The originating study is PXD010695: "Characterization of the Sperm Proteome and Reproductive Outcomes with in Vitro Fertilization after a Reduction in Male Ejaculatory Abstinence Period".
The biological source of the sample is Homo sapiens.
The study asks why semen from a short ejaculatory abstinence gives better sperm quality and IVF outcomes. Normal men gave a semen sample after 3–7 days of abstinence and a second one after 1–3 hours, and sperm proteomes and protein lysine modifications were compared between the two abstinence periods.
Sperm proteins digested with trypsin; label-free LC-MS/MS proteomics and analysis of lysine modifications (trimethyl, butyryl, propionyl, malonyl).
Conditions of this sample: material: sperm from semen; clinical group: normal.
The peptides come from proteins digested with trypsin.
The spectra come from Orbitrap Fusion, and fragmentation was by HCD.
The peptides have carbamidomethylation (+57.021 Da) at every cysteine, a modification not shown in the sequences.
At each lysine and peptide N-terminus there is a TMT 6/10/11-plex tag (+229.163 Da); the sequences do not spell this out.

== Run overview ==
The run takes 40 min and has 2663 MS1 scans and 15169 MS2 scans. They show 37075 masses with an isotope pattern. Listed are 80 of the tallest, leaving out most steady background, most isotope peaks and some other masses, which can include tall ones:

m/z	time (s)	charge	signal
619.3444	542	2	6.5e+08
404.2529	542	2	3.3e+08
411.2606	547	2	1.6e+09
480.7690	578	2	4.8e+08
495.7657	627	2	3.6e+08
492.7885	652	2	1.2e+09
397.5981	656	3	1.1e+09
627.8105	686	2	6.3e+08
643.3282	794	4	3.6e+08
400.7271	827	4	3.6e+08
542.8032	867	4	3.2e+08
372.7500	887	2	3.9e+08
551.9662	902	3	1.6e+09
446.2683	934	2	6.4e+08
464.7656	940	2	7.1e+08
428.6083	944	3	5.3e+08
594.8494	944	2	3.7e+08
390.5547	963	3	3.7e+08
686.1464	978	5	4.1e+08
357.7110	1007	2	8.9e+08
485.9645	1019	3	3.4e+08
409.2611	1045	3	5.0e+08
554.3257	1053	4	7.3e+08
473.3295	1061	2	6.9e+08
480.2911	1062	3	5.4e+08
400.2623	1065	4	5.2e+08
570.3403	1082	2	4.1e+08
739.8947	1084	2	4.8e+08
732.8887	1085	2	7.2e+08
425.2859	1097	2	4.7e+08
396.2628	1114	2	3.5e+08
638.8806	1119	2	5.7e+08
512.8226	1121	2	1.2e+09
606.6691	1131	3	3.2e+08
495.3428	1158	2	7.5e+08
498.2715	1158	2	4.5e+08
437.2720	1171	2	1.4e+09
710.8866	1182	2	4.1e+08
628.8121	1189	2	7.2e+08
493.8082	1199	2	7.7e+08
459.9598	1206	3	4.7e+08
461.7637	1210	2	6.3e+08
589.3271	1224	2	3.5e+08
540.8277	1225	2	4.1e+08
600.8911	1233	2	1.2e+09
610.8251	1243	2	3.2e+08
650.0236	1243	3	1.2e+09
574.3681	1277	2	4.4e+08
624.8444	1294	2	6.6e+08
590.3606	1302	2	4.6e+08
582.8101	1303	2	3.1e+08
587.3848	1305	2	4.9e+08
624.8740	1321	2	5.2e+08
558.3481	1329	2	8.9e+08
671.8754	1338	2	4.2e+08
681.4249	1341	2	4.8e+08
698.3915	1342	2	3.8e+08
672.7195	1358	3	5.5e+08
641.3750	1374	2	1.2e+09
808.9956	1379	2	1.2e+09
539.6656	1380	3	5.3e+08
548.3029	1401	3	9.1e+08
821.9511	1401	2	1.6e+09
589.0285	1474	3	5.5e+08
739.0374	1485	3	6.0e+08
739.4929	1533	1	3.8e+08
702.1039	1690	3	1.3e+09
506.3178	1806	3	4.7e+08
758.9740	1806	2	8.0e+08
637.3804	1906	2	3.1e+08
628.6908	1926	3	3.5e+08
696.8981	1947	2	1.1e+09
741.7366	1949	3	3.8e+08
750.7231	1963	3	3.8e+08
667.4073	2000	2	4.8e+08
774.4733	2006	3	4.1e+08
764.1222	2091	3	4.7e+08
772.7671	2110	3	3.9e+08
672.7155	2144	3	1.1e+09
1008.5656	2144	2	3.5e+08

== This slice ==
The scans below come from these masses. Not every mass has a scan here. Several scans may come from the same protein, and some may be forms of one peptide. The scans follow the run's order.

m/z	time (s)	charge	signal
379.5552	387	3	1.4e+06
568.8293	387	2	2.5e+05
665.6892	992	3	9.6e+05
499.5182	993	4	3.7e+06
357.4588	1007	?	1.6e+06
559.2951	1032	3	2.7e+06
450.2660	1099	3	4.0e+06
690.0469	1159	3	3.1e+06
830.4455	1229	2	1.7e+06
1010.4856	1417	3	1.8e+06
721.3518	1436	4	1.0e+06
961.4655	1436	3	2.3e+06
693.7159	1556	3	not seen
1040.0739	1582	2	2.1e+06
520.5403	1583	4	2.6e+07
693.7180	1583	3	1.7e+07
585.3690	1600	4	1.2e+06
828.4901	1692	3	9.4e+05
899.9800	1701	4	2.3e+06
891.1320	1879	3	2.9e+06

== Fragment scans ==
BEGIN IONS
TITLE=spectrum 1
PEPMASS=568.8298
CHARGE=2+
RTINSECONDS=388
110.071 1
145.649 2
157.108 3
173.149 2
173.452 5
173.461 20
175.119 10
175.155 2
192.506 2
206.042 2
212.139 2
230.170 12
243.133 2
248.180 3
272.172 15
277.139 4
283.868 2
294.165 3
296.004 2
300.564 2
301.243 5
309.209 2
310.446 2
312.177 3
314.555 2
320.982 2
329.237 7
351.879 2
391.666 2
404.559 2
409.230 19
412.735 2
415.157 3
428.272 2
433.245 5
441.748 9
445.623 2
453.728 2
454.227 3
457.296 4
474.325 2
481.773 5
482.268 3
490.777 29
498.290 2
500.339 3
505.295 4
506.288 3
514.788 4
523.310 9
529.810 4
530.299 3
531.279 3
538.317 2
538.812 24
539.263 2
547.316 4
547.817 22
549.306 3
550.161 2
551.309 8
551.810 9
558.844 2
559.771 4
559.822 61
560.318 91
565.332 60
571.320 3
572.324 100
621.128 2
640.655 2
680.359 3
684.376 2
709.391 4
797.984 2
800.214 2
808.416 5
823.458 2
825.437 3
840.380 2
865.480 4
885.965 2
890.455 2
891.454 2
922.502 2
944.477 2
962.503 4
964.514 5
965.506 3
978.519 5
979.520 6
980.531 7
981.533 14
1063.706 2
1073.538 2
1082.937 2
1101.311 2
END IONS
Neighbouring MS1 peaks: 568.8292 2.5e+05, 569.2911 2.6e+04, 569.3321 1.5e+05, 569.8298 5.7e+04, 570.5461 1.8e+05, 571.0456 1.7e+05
Fragment assignments:
y(1): 175.119
y(2): 272.172
y(3): 428.272
y(4): 565.332
y(5): 680.359
y(6): 808.416
b(1): 329.237
b(2): 457.296
b(3): 572.324
b(5): 865.480
b(5)++: 433.245
b(6)++: 481.773
y(1)-H2O: 157.108
y(4)-H2O: 547.316
a(1): 301.243
prec-H2O++: 559.822
prec-NH3++: 560.318
int. HR: 294.165
immonium H: 110.071
tag ion: 230.170
Proposed sequence: VQDHRPR
Confidence: 0.99
Not ruled out: none in contention

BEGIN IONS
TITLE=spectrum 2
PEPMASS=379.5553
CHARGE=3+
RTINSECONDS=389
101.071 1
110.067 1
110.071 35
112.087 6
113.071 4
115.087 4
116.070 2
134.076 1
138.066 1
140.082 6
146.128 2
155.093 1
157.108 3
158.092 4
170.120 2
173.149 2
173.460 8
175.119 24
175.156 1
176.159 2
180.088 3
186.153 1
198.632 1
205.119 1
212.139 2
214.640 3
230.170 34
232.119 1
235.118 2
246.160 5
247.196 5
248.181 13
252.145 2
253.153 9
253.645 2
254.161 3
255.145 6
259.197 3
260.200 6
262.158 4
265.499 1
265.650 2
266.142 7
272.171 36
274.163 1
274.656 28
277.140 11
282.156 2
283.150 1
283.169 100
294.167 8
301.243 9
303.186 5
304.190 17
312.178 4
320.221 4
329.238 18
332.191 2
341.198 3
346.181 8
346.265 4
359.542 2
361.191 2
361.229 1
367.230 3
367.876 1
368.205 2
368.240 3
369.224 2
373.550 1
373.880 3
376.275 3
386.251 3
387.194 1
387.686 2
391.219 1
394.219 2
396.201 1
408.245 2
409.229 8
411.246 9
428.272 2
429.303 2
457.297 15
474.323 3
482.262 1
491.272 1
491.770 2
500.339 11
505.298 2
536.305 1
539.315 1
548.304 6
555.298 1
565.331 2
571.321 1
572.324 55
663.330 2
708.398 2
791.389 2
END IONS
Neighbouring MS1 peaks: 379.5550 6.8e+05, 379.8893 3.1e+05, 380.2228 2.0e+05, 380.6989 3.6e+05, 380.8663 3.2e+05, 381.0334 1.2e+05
The same neutral mass as scan 1, at another charge and at about the same time. The peaks in common include scan 1's b(1), b(2), b(3), y(1), y(2), y(3) and y(4).
Fragment assignments:
y(1): 175.119
y(2): 272.171
y(3): 428.272
y(3)++: 214.640
y(4): 565.331
y(4)++: 283.169
b(1): 329.238
b(2): 457.297
b(3): 572.324
y(1)-H2O: 157.108
y(1)-NH3: 158.092
y(2)-H2O: 254.161
y(2)-NH3: 255.145
y(3)-NH3: 411.246
y(4)-NH3: 548.304
y(4)-NH3++: 274.656
y(5)-NH3: 663.330
y(6)-NH3: 791.389
y(6)-NH3++: 396.201
b(3)-NH3: 555.298
a(1): 301.243
a(2): 429.303
prec-H2O+++: 373.550
prec-NH3+++: 373.880
int. HR: 294.167
int. HRP: 391.219
immonium Q: 101.071
immonium H: 110.071
immonium R-NH3: 112.087
tag ion: 230.170
Proposed sequence: VQDHRPR
Confidence: 0.99
Not ruled out: none in contention

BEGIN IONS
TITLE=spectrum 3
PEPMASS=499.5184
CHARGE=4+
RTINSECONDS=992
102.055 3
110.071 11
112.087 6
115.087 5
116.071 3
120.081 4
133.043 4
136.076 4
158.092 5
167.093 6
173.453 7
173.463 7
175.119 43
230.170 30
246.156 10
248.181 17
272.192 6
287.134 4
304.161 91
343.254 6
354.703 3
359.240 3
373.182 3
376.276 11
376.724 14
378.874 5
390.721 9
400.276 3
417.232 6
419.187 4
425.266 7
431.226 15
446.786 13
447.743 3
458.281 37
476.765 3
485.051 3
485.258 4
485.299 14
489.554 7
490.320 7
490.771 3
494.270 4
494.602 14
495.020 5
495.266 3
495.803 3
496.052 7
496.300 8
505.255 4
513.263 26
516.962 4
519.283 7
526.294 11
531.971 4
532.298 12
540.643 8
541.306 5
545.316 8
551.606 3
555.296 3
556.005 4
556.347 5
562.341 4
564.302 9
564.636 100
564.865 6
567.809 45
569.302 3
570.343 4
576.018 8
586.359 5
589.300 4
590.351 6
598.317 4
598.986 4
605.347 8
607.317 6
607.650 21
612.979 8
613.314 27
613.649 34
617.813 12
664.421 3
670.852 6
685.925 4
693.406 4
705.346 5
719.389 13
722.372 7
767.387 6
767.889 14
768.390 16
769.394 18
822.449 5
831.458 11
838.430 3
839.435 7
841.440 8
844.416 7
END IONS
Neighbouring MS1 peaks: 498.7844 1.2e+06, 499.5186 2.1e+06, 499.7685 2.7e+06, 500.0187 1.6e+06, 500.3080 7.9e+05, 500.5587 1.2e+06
Fragment assignments:
y(1): 175.119
y(2): 304.161
y(3): 419.187
y(6)++: 490.771
y(7)++: 519.283
y(8)++: 567.809
y(8)+++: 378.874
y(11)++: 769.394
y(11)+++: 513.263
y(12)+++: 551.606
b(1): 343.254
b(2): 458.281
b(3): 545.316
b(4): 705.346
b(5)++: 431.226
b(10)+++: 526.294
b(11)+++: 564.636
b(12)+++: 607.650
y(1)-NH3: 158.092
y(2)-NH3: 287.134
b(5)-NH3: 844.416
prec-H2O++++: 495.020
prec-NH3++++: 495.266
int. PGFGKN[+0.9840]: 831.458
immonium E: 102.055
immonium R-NH3: 112.087
immonium F: 120.081
immonium C(cam): 133.043
tag ion: 230.170
Proposed sequence: LDSCRPGFGKN[+0.9840]ER
Confidence: 0.99
Not ruled out: none in contention

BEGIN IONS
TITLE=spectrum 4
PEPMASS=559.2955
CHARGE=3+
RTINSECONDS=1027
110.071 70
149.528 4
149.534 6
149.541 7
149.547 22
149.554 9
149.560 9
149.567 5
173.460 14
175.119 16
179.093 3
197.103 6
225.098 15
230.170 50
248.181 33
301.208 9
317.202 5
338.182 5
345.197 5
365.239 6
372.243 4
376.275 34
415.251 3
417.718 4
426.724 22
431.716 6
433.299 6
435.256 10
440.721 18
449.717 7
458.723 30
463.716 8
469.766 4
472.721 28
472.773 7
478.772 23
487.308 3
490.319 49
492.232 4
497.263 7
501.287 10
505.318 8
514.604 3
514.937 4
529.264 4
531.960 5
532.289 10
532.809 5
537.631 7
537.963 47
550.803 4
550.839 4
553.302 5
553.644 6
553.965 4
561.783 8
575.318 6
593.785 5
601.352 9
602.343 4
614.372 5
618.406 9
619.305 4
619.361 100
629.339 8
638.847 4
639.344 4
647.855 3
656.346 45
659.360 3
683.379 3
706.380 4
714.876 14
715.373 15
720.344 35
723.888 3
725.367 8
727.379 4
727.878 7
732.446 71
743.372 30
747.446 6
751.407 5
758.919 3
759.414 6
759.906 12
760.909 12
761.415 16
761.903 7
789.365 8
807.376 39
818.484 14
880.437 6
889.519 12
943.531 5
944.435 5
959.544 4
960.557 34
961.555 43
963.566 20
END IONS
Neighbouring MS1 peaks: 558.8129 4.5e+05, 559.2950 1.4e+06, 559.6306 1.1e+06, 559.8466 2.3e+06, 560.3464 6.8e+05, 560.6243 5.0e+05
Fragment assignments:
y(1): 376.275
y(2): 490.319
y(3): 619.361
y(4): 732.446
y(5)++: 435.256
y(6)++: 478.772
b(1): 345.197
b(2): 492.232
b(4): 720.344
b(5): 807.376
b(6): 944.435
b(6)++: 472.721
b(7)++: 529.264
b(8)++: 593.785
y(3)-H2O: 601.352
y(6)-H2O++: 469.766
b(4)-CH4SO: 656.346
b(5)-H2O: 789.365
b(6)-CH4SO: 880.437
b(6)-H2O++: 463.716
a(1): 317.202
prec-CH4SO+++: 537.963
int. SHL: 338.182
immonium H: 110.071
tag ion: 230.170
Proposed sequence: DM[+15.9949]LDSHLENK
Confidence: 0.99
Not ruled out: none in contention

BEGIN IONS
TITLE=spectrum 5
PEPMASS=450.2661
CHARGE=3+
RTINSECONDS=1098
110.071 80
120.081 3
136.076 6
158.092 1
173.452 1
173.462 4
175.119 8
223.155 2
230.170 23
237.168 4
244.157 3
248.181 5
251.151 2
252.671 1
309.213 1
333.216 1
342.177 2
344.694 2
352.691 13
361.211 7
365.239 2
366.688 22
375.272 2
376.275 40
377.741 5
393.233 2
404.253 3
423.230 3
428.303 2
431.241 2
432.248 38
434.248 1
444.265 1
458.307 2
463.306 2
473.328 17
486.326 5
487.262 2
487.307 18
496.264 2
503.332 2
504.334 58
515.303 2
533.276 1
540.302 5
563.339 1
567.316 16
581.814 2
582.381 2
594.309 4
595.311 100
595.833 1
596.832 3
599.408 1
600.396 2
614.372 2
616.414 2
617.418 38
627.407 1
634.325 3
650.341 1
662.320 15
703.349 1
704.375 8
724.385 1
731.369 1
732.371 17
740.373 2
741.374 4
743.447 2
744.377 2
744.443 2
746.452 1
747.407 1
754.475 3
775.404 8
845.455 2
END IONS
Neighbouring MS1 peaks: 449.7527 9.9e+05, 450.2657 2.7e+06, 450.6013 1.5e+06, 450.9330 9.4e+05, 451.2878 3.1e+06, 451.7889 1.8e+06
Fragment assignments:
y(1): 376.275
y(2): 504.334
y(2)++: 252.671
y(3): 617.418
y(3)++: 309.213
y(4): 754.475
y(4)++: 377.741
b(1): 361.211
b(2): 432.248
b(3): 595.311
b(4): 732.371
b(4)++: 366.688
b(5): 845.455
b(5)++: 423.230
b(6)++: 487.262
y(2)-H2O: 486.326
y(2)-NH3: 487.307
y(2)-NH3++: 244.157
y(3)-H2O: 599.408
y(3)-NH3: 600.396
a(1): 333.216
a(2): 404.253
a(3): 567.316
a(4): 704.375
prec-H2O+++: 444.265
int. HL-CO: 223.155
int. HL: 251.151
immonium H: 110.071
immonium Y: 136.076
tag ion: 230.170
Proposed sequence: MAYHLQK
Confidence: 0.99
Not ruled out: none in contention

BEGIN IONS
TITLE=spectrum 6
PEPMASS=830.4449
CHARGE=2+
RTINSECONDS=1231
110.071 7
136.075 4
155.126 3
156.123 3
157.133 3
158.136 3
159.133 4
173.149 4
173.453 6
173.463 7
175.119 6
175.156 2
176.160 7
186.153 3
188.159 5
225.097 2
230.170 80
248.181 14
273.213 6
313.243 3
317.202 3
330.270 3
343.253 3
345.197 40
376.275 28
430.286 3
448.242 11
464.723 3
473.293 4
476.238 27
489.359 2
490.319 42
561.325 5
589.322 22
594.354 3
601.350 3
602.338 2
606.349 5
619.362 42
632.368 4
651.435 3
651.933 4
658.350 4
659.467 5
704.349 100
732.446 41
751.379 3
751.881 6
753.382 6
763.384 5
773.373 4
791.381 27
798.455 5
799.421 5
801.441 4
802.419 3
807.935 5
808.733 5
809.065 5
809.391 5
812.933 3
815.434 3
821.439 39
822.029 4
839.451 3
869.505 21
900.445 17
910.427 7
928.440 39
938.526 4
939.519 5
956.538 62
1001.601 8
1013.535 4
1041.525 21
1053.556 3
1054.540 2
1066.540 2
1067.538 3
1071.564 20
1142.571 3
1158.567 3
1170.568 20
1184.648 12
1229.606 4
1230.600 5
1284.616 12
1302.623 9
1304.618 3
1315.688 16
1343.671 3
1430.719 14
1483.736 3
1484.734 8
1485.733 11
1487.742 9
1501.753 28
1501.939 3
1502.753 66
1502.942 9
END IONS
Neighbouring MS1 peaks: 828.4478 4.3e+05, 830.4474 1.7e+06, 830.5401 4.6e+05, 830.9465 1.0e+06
Compared with scan 4, this peptide measures about 15.99 Da lighter. The peaks in common include scan 4's b(1), y(1), y(2), y(3) and y(4). Shifted by that mass, divided by the ion's charge: scan 4's b(2) to 476.238, b(4) to 704.349, b(5) to 791.381, b(6) to 928.440, b(6)++ to 464.723.
Fragment assignments:
y(1): 376.275
y(2): 490.319
y(3): 619.362
y(4): 732.446
y(5): 869.505
y(6): 956.538
y(7): 1071.564
y(8): 1184.648
y(9): 1315.688
y(9)++: 658.350
b(1): 345.197
b(2): 476.238
b(3): 589.322
b(4): 704.349
b(5): 791.381
b(6): 928.440
b(6)++: 464.723
b(7): 1041.525
b(8): 1170.568
b(9): 1284.616
y(2)-NH3: 473.293
y(3)-H2O: 601.350
y(3)-NH3: 602.338
y(6)-H2O: 938.526
y(6)-NH3: 939.519
y(7)-H2O: 1053.556
y(7)-NH3: 1054.540
b(5)-H2O: 773.373
b(6)-H2O: 910.427
a(1): 317.202
a(2): 448.242
a(3): 561.325
a(5): 763.384
a(6): 900.445
a(7): 1013.535
a(8): 1142.571
prec-H2O++: 821.439
int. SH: 225.097
immonium H: 110.071
tag ion: 230.170
Proposed sequence: DMLDSHLENK
Confidence: 0.99
Not ruled out: none in contention

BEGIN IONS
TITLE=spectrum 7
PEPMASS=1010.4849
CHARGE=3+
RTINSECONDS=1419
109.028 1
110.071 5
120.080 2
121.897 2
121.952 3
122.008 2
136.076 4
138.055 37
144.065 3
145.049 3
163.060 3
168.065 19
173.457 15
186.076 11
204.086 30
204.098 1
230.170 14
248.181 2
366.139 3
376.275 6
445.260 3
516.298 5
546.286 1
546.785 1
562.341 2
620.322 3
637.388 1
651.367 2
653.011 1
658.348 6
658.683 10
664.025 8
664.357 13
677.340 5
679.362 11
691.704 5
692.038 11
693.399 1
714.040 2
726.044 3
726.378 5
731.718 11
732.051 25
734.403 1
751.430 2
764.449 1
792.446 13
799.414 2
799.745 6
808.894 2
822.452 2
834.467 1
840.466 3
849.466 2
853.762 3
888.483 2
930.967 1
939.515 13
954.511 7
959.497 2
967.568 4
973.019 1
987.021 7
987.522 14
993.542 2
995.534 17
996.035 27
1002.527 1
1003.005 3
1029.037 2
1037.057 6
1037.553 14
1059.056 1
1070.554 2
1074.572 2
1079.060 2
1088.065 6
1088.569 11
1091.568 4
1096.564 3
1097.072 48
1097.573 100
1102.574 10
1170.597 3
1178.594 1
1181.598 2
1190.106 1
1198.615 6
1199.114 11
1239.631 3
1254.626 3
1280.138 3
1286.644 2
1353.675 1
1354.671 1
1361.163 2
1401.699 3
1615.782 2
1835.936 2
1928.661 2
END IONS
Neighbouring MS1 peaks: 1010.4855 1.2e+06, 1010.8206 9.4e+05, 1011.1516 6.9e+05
Fragment assignments:
y(1): 376.275
y(3): 637.388
y(4): 751.430
y(5): 888.483
y(7): 1198.615
b(2): 445.260
b(3): 516.298
b(4): 679.362
b(5): 792.446
b(6): 939.515
b(7): 1102.574
b(8): 1239.631
b(8)++: 620.322
b(9): 1353.675
b(9)++: 677.340
y(4)-NH3: 734.403
y(7)-NH3: 1181.598
a(4): 651.367
a(5): 764.449
oxonium HexNAc fragment: 138.055
oxonium HexNAc fragment: 144.065
oxonium HexNAc-2H2O: 168.065
oxonium HexNAc-H2O: 186.076
oxonium HexNAc: 204.086
oxonium HexHexNAc: 366.139
Y0+++: 664.025
Y1+++: 731.718
Y2+++: 799.414
Y0++: 995.534
Y1++: 1097.072
immonium H: 110.071
immonium F: 120.080
immonium Y: 136.076
tag ion: 230.170
Y0+++ isotope: 664.357
Y1+++ isotope: 732.051
Y0++ isotope: 996.035
Y1++ isotope: 1097.573
b(9) isotope: 1354.671
Proposed sequence: SQAYIFYHNFNK with an N-glycan of about 1038 Da, composition not settled, taking the precursor as the M+1 isotope peak
Confidence: 0.90
Not ruled out: none in contention

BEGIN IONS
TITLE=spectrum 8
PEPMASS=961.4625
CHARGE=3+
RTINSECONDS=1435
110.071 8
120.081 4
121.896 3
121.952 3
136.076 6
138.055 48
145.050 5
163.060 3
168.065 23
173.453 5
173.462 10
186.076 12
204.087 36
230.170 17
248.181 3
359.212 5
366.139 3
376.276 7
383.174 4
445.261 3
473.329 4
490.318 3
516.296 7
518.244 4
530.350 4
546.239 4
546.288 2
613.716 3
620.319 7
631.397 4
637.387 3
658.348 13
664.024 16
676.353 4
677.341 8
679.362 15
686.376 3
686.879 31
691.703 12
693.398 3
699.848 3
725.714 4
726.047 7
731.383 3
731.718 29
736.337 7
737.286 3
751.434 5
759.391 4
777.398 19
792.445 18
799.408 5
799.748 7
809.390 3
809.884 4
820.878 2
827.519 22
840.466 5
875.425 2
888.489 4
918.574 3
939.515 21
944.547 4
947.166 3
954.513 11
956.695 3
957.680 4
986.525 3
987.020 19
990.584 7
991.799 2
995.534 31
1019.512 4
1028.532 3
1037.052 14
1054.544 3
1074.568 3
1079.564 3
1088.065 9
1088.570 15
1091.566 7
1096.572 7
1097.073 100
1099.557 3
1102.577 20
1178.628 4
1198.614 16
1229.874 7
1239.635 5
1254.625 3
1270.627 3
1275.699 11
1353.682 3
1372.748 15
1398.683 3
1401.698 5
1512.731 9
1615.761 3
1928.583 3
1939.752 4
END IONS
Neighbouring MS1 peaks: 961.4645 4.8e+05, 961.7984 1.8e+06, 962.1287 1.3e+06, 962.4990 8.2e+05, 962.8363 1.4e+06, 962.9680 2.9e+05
Fragment assignments:
y(1): 376.276
y(2): 490.318
y(3): 637.387
y(4): 751.434
y(5): 888.489
y(7): 1198.614
b(2): 445.261
b(3): 516.296
b(4): 679.362
b(5): 792.445
b(6): 939.515
b(7): 1102.577
b(8): 1239.635
b(8)++: 620.319
b(9): 1353.682
b(9)++: 677.341
oxonium HexNAc fragment: 138.055
oxonium HexNAc-2H2O: 168.065
oxonium HexNAc-H2O: 186.076
oxonium HexNAc: 204.087
oxonium HexHexNAc: 366.139
Y0+++: 664.024
Y1+++: 731.718
Y2+++: 799.408
Y0++: 995.534
Y1++: 1097.073
immonium H: 110.071
immonium F: 120.081
immonium Y: 136.076
tag ion: 230.170
Y2+++ isotope: 799.748
Proposed sequence: SQAYIFYHNFN[+892.3172]K
Confidence: 0.90
Not ruled out: none in contention

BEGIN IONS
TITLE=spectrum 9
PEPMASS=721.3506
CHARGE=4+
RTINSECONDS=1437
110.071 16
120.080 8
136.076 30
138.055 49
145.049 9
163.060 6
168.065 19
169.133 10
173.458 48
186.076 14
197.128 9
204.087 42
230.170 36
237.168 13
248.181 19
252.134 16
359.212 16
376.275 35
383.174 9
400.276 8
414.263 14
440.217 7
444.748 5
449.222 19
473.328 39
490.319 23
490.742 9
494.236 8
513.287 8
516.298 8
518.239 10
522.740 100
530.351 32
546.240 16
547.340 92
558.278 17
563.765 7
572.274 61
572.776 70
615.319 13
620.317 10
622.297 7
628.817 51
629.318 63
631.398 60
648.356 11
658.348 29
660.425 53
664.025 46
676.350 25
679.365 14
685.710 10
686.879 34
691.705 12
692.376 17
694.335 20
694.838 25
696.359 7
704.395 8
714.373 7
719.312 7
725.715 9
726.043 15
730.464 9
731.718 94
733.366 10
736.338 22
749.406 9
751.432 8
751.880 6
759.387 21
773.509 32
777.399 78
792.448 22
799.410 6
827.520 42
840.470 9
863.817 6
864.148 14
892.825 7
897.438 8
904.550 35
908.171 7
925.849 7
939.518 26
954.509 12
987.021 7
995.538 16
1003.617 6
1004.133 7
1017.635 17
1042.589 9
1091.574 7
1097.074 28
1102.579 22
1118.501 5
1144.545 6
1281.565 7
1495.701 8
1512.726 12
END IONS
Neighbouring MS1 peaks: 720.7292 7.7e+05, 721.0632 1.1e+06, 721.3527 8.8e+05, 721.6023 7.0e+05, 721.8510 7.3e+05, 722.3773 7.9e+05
Fragment assignments:
y(1): 376.275
y(2): 490.319
y(4): 751.432
y(5)++: 444.748
b(3): 516.298
b(4): 679.365
b(5): 792.448
b(6): 939.518
b(7): 1102.579
b(8)++: 620.317
oxonium HexNAc fragment: 138.055
oxonium HexNAc-2H2O: 168.065
oxonium HexNAc-H2O: 186.076
oxonium HexNAc: 204.087
Y0+++: 664.025
Y1+++: 731.718
Y2+++: 799.410
Y0++: 995.538
Y1++: 1097.074
immonium H: 110.071
immonium F: 120.080
immonium Y: 136.076
tag ion: 230.170
Proposed sequence: SQAYIFYHNFN[+892.3172]K
Confidence: 0.90
Not ruled out: none in contention

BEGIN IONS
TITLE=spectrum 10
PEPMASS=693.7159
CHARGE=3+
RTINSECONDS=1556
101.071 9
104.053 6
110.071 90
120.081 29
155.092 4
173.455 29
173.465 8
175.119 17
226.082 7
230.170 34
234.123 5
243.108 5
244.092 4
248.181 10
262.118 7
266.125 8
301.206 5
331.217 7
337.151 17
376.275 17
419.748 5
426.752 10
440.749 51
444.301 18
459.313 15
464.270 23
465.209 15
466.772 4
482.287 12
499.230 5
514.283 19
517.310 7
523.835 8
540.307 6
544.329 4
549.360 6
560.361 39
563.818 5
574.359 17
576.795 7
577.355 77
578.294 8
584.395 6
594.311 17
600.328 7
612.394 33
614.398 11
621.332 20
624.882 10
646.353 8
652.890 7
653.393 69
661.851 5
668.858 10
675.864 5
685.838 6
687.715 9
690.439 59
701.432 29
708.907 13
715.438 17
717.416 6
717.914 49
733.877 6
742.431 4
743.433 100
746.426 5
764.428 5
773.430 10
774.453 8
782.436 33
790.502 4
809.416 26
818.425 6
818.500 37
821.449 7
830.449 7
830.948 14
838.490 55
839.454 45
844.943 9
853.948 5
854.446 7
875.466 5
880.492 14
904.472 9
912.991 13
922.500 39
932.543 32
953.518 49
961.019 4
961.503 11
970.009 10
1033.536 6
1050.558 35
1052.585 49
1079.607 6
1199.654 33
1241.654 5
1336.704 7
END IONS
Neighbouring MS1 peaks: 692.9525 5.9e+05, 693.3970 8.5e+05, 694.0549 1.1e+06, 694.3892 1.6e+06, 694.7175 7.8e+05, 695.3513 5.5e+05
Fragment assignments:
y(1): 175.119
y(5): 614.398
y(6): 701.432
y(7): 838.490
y(7)++: 419.748
y(8): 953.518
y(9): 1052.585
y(10): 1199.654
y(10)++: 600.328
y(11): 1336.704
y(11)++: 668.858
y(14)++: 818.425
b(1): 331.217
b(2): 444.301
b(4): 612.394
b(5): 743.433
b(6): 880.492
b(6)++: 440.749
b(7)++: 514.283
b(8)++: 563.818
b(9): 1241.654
b(9)++: 621.332
b(13)++: 853.948
y(14)-H2O++: 809.416
b(13)-H2O++: 844.943
a(4): 584.395
a(5): 715.438
prec-H2O+++: 687.715
int. HFVD: 499.230
immonium Q: 101.071
immonium M: 104.053
immonium H: 110.071
immonium F: 120.081
tag ion: 230.170
b(13)++ isotope: 854.446
Proposed sequence: TLPAMHFVDHSLQVVR
Confidence: 0.99
Not ruled out: none in contention

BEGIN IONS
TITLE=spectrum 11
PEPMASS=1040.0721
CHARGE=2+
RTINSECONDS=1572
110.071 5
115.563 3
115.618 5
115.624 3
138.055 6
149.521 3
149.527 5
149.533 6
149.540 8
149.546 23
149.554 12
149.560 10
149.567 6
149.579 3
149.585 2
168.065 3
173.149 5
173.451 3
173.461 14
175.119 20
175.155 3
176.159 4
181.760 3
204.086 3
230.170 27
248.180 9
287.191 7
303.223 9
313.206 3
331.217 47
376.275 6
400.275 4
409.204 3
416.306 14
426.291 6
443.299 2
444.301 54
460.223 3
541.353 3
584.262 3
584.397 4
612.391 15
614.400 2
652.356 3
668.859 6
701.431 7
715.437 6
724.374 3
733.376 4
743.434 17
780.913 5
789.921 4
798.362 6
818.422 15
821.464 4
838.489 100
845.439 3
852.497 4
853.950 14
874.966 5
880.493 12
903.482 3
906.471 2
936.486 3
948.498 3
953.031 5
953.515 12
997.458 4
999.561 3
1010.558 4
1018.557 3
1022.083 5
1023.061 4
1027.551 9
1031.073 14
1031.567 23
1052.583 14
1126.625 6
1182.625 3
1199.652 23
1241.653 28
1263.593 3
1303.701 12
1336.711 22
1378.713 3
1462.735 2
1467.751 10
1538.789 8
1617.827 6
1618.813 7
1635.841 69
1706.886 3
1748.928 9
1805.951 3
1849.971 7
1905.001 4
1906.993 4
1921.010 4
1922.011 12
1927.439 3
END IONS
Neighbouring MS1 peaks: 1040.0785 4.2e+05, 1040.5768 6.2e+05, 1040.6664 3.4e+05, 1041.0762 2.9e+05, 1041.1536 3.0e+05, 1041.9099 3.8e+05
Same neutral mass as scan 10, in a different charge state and at about the same time. Recurring here: that scan's y(6), y(7), y(8), y(9), y(10), y(11), y(11)++ and y(14)++.
Fragment assignments:
y(1): 175.119
y(5): 614.400
y(6): 701.431
y(7): 838.489
y(8): 953.515
y(9): 1052.583
y(10): 1199.652
y(11): 1336.711
y(11)++: 668.859
y(12): 1467.751
y(13): 1538.789
y(14): 1635.841
y(14)++: 818.422
y(15): 1748.928
y(15)++: 874.966
b(1): 331.217
b(2): 444.301
b(3): 541.353
b(4): 612.391
b(5): 743.434
b(6): 880.493
b(7): 1027.551
b(8): 1126.625
b(9): 1241.653
b(10): 1378.713
b(11)++: 733.376
b(12)++: 789.921
b(13): 1706.886
b(13)++: 853.950
b(14): 1805.951
b(14)++: 903.482
y(7)-NH3: 821.464
y(8)-NH3: 936.486
y(10)-NH3: 1182.625
y(14)-H2O: 1617.827
y(14)-NH3: 1618.813
b(2)-H2O: 426.291
b(11)-H2O++: 724.374
b(12)-H2O++: 780.913
b(13)-NH3++: 845.439
a(1): 303.223
a(2): 416.306
a(4): 584.397
a(5): 715.437
a(6): 852.497
a(7): 999.561
prec-H2O++: 1031.073
prec-NH3++: 1031.567
int. PAMHF: 584.262
immonium H: 110.071
tag ion: 230.170
Proposed sequence: TLPAMHFVDHSLQVVR
Confidence: 0.99
Not ruled out: none in contention

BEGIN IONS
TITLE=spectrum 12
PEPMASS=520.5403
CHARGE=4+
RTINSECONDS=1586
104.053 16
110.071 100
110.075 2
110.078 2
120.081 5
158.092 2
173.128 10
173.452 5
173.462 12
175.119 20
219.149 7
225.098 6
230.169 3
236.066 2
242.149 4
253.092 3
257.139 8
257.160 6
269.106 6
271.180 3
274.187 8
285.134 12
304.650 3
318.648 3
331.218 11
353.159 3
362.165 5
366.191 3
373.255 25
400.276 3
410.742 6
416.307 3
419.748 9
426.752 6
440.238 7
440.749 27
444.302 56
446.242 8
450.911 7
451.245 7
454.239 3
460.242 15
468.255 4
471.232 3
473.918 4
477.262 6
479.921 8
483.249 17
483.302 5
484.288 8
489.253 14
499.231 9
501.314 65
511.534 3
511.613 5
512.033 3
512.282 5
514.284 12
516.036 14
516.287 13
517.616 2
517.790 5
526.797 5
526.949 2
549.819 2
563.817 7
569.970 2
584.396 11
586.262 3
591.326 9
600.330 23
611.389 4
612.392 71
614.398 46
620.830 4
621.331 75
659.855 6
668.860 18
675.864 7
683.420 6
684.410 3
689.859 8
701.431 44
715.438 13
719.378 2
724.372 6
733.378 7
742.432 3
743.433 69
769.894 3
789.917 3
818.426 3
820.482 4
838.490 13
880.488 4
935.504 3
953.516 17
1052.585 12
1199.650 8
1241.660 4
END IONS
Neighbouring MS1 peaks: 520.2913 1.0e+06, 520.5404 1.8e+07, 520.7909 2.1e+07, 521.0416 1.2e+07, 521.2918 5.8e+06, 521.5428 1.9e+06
The same neutral mass as scan 11, at another charge and at about the same time. The peaks in common include scan 11's y(5), y(6), y(7), y(8), y(9), y(10), y(11)++ and y(14)++.
Fragment assignments:
y(1): 175.119
y(2): 274.187
y(3): 373.255
y(4): 501.314
y(5): 614.398
y(6): 701.431
y(7): 838.490
y(7)++: 419.748
y(8): 953.516
y(8)++: 477.262
y(9): 1052.585
y(9)++: 526.797
y(10): 1199.650
y(10)++: 600.330
y(11)++: 668.860
y(11)+++: 446.242
y(13)++: 769.894
y(14)++: 818.426
b(1): 331.218
b(2): 444.302
b(4): 612.392
b(5): 743.433
b(6): 880.488
b(6)++: 440.749
b(7)++: 514.284
b(8)++: 563.817
b(9): 1241.660
b(9)++: 621.331
b(10)++: 689.859
b(10)+++: 460.242
b(11)++: 733.378
b(11)+++: 489.253
b(12)++: 789.917
b(12)+++: 526.949
y(1)-NH3: 158.092
y(2)-NH3: 257.160
y(4)-H2O: 483.302
y(4)-NH3: 484.288
y(6)-H2O: 683.420
y(6)-NH3: 684.410
y(7)-H2O: 820.482
y(7)-H2O++: 410.742
y(8)-H2O: 935.504
y(8)-H2O++: 468.255
y(9)-H2O++: 517.790
y(10)-H2O++: 591.326
y(11)-H2O++: 659.855
b(11)-H2O++: 724.372
a(2): 416.307
a(4): 584.396
a(5): 715.438
prec-H2O++++: 516.036
prec-NH3++++: 516.287
int. HS: 225.098
int. LQ: 242.149
int. DH: 253.092
int. HF-CO: 257.139
int. MH: 269.106
int. HF: 285.134
int. HFVD: 499.231
immonium M: 104.053
immonium H: 110.071
immonium F: 120.081
tag ion: 230.169
Proposed sequence: TLPAMHFVDHSLQVVR
Confidence: 0.99
Not ruled out: none in contention

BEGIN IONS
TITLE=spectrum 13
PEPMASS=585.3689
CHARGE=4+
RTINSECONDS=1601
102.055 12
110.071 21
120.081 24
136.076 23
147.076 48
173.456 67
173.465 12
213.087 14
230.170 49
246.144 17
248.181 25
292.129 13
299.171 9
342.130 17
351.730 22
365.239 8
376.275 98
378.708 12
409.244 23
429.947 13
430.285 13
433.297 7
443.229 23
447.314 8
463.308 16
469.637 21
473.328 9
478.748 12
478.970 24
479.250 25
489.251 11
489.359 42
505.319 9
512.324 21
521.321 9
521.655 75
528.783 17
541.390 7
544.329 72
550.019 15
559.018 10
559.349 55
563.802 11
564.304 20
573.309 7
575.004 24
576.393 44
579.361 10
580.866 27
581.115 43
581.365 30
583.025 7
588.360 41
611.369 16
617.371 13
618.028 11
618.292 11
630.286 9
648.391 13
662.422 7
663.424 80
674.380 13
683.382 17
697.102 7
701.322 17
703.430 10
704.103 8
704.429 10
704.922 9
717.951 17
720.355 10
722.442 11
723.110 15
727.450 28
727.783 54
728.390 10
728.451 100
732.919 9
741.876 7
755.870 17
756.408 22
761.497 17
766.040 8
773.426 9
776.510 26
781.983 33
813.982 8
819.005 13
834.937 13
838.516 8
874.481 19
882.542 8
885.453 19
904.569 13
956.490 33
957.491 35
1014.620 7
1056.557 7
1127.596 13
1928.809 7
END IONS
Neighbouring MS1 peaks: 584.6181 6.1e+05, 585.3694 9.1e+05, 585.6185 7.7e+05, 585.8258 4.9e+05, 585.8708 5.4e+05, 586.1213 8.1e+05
Fragment assignments:
y(1): 376.275
y(2): 489.359
y(3): 576.393
y(4): 663.424
y(5): 776.510
y(6): 904.569
y(9)++: 761.497
y(10)++: 819.005
b(2)++: 351.730
b(3)++: 409.244
b(5)+++: 429.947
b(6)++: 717.951
b(6)+++: 478.970
b(7)++: 781.983
b(7)+++: 521.655
b(8)++: 838.516
b(8)+++: 559.349
b(9)+++: 588.360
b(10)+++: 617.371
b(4)-NH3++: 579.361
prec-H2O++++: 580.866
prec-NH3++++: 581.115
immonium F: 120.081
tag ion: 230.170
b(5)+++ isotope: 430.285
prec-NH3++++ isotope: 581.365
Proposed sequence: KDDKLFQLSSLK
Confidence: 0.99
Not ruled out: none in contention

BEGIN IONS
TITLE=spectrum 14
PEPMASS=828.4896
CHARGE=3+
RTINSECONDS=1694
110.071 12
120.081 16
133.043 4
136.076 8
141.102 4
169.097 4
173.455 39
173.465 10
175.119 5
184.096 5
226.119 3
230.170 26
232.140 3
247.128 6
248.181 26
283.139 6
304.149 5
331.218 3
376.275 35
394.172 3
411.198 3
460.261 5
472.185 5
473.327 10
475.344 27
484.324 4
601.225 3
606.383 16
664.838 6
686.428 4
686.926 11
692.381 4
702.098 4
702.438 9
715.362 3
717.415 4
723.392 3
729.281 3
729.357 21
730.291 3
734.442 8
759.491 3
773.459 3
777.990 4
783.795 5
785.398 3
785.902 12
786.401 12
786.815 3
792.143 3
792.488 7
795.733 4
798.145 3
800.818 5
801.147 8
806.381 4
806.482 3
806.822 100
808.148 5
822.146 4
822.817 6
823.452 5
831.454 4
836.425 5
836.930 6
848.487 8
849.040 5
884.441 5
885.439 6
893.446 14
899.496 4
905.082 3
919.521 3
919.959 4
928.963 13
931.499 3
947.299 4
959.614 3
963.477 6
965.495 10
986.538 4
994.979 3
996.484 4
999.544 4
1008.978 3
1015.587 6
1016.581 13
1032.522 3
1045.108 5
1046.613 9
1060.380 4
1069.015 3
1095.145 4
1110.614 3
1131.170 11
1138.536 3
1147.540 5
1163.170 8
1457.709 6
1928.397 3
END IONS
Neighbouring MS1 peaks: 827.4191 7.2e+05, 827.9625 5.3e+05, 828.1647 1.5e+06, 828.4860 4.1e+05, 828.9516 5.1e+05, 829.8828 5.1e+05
Fragment assignments:
y(1): 175.119
y(2): 232.140
y(10): 1110.614
y(11)++: 734.442
b(1): 331.218
b(2): 460.261
b(4): 686.428
b(5): 773.459
b(7): 1015.587
b(8)++: 686.926
b(12)++: 905.082
y(7)-CH4SO: 723.392
y(10)-CH4SO: 1046.613
y(11)-CH4SO++: 702.438
prec-CH4SO+++: 806.822
prec-H2O+++: 822.146
immonium H: 110.071
tag ion: 230.170
Proposed sequence: TEILSLEKPLLLHTGM[+15.9949]GR selected as M+1
Confidence: 0.75
Not ruled out: none in contention

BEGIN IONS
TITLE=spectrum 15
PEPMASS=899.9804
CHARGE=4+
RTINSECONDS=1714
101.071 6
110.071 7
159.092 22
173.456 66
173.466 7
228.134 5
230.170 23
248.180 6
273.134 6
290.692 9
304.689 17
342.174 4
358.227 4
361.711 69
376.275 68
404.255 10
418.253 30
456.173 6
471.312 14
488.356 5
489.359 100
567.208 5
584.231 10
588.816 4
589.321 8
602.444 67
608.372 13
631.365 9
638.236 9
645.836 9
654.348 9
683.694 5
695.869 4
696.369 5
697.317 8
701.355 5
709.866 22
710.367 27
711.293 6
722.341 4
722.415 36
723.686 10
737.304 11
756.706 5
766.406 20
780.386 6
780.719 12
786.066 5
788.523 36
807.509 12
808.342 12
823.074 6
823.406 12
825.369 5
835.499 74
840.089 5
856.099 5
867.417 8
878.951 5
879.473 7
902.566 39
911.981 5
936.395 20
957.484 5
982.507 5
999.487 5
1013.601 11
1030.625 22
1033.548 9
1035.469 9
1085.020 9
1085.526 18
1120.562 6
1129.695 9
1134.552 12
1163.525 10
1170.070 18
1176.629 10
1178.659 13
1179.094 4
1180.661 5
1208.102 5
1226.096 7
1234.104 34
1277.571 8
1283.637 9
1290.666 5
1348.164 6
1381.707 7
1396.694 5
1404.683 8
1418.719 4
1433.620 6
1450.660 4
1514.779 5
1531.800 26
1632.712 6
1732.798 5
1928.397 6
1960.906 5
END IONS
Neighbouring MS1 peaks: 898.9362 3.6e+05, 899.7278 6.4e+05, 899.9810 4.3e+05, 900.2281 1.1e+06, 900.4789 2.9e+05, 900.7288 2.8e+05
Fragment assignments:
y(1): 376.275
y(2): 489.359
y(3): 602.444
y(4): 788.523
y(5): 902.566
y(6): 1030.625
y(7): 1129.695
b(1): 358.227
b(2): 471.312
b(3): 608.372
b(3)++: 304.689
b(4): 722.415
b(4)++: 361.711
b(5): 835.499
b(5)++: 418.253
b(8): 1176.629
b(8)++: 588.816
b(9): 1290.666
b(9)++: 645.836
b(10): 1418.719
b(10)++: 709.866
b(11): 1531.800
b(11)++: 766.406
b(16)++: 1085.020
b(16)+++: 723.686
b(17)++: 1134.552
b(17)+++: 756.706
b(18)++: 1170.070
b(18)+++: 780.386
b(19)++: 1234.104
b(19)+++: 823.074
b(20)++: 1283.637
b(20)+++: 856.099
b(22)++: 1404.683
y(6)-NH3: 1013.601
y(13)-NH3++: 911.981
b(10)-NH3++: 701.355
b(11)-NH3: 1514.779
a(5): 807.509
int. NI: 228.134
int. VQN: 342.174
int. PEN[+0.9840]N: 456.173
int. PEN[+0.9840]NQ: 584.231
int. PQHCD: 638.236
int. PEN[+0.9840]NQI: 697.317
int. PQHCDV: 737.304
immonium Q: 101.071
immonium H: 110.071
immonium W: 159.092
tag ion: 230.170
b(8)++ isotope: 589.321
b(10)++ isotope: 710.367
b(18)+++ isotope: 780.719
b(19)+++ isotope: 823.406
b(16)++ isotope: 1085.526
Proposed sequence: QLHNIPEN[+0.9840]NQIPQHCDVAQVQNWLLK selected as M+1
Confidence: 0.85
Not ruled out: none in contention

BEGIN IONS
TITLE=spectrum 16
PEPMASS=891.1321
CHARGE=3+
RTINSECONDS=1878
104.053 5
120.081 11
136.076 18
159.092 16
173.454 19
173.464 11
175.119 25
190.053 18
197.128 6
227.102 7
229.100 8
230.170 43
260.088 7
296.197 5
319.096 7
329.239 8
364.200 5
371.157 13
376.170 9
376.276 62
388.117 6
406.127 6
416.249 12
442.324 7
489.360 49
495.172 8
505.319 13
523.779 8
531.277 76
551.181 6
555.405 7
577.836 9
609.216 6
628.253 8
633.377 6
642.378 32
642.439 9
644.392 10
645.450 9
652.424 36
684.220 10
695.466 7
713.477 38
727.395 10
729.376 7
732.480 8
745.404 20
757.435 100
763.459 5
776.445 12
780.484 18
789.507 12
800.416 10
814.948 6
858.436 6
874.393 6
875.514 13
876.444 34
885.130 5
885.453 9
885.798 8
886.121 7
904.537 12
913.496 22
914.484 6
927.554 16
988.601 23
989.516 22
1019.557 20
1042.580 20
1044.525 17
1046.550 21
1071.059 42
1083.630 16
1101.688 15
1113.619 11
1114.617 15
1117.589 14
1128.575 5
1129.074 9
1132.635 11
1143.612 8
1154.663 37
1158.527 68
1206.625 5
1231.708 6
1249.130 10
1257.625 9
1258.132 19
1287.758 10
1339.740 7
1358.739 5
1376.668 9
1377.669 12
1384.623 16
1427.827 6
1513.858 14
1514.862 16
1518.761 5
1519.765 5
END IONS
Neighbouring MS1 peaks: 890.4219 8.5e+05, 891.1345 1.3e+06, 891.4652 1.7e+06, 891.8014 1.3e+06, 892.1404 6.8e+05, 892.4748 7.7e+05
Fragment assignments:
y(1): 175.119
y(4): 776.445
y(5): 875.514
y(6): 988.601
y(7): 1101.688
y(8): 1287.758
y(8)++: 644.392
y(10): 1513.858
y(10)++: 757.435
y(11)++: 814.948
y(16)++: 1071.059
y(17)++: 1128.575
b(1): 416.249
b(2): 531.277
b(4): 729.376
b(5): 800.416
b(8): 1158.527
b(10): 1384.623
b(17)++: 1249.130
prec-H2O+++: 885.130
prec-NH3+++: 885.453
int. PTANED: 628.253
immonium W: 159.092
tag ion: 230.170
y(17)++ isotope: 1129.074
y(10) isotope: 1514.862
Proposed sequence: WDPTANEDPEWILVEKDR
Confidence: 0.99
Not ruled out: none in contention

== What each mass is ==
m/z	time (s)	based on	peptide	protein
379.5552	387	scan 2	VQDHRPR	FSIP2
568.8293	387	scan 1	VQDHRPR	FSIP2
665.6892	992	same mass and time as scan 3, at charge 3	LDSCRPGFGKN[+0.9840]ER	ZPBP2
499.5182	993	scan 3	LDSCRPGFGKN[+0.9840]ER	ZPBP2
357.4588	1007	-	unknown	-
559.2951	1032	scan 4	DM[+15.9949]LDSHLENK	NIF3L1
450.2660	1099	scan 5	MAYHLQK	FSIP2
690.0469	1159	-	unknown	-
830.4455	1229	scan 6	DMLDSHLENK	NIF3L1
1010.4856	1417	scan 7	SQAYIFYHNFNK carrying about 1038 Da of N-glycan of unsettled composition, taking the precursor as the M+1 isotope peak	ZPBP2
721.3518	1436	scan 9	SQAYIFYHNFN[+892.3172]K	ZPBP2
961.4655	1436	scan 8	SQAYIFYHNFN[+892.3172]K	ZPBP2
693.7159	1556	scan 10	TLPAMHFVDHSLQVVR	ZPBP2
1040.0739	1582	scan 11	TLPAMHFVDHSLQVVR	ZPBP2
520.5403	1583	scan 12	TLPAMHFVDHSLQVVR	ZPBP2
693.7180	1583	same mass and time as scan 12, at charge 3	TLPAMHFVDHSLQVVR	ZPBP2
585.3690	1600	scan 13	KDDKLFQLSSLK	FSIP2
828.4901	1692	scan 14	TEILSLEKPLLLHTGM[+15.9949]GR selected as M+1 (uncertain)	NIF3L1, if the peptide is right
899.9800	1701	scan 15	QLHNIPEN[+0.9840]NQIPQHCDVAQVQNWLLK selected as M+1	FSIP2
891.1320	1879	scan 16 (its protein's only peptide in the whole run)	WDPTANEDPEWILVEKDR	RCN2 (rests on one peptide)

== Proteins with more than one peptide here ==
- Scans 1, 2, 5, 13 and 15: 4 peptides of Fibrous sheath-interacting protein 2 (FSIP2, Q5CZC0). These scans cover residues 165-190, 299-305, 3241-3247 and 5622-5633 of its 6907 residues.
- Scans 3, 7, 8, 9, 10, 11 and 12: 3 peptides of Zona pellucida-binding protein 2 (ZPBP2, Q6X784). These scans cover residues 247-287 of its 338 residues.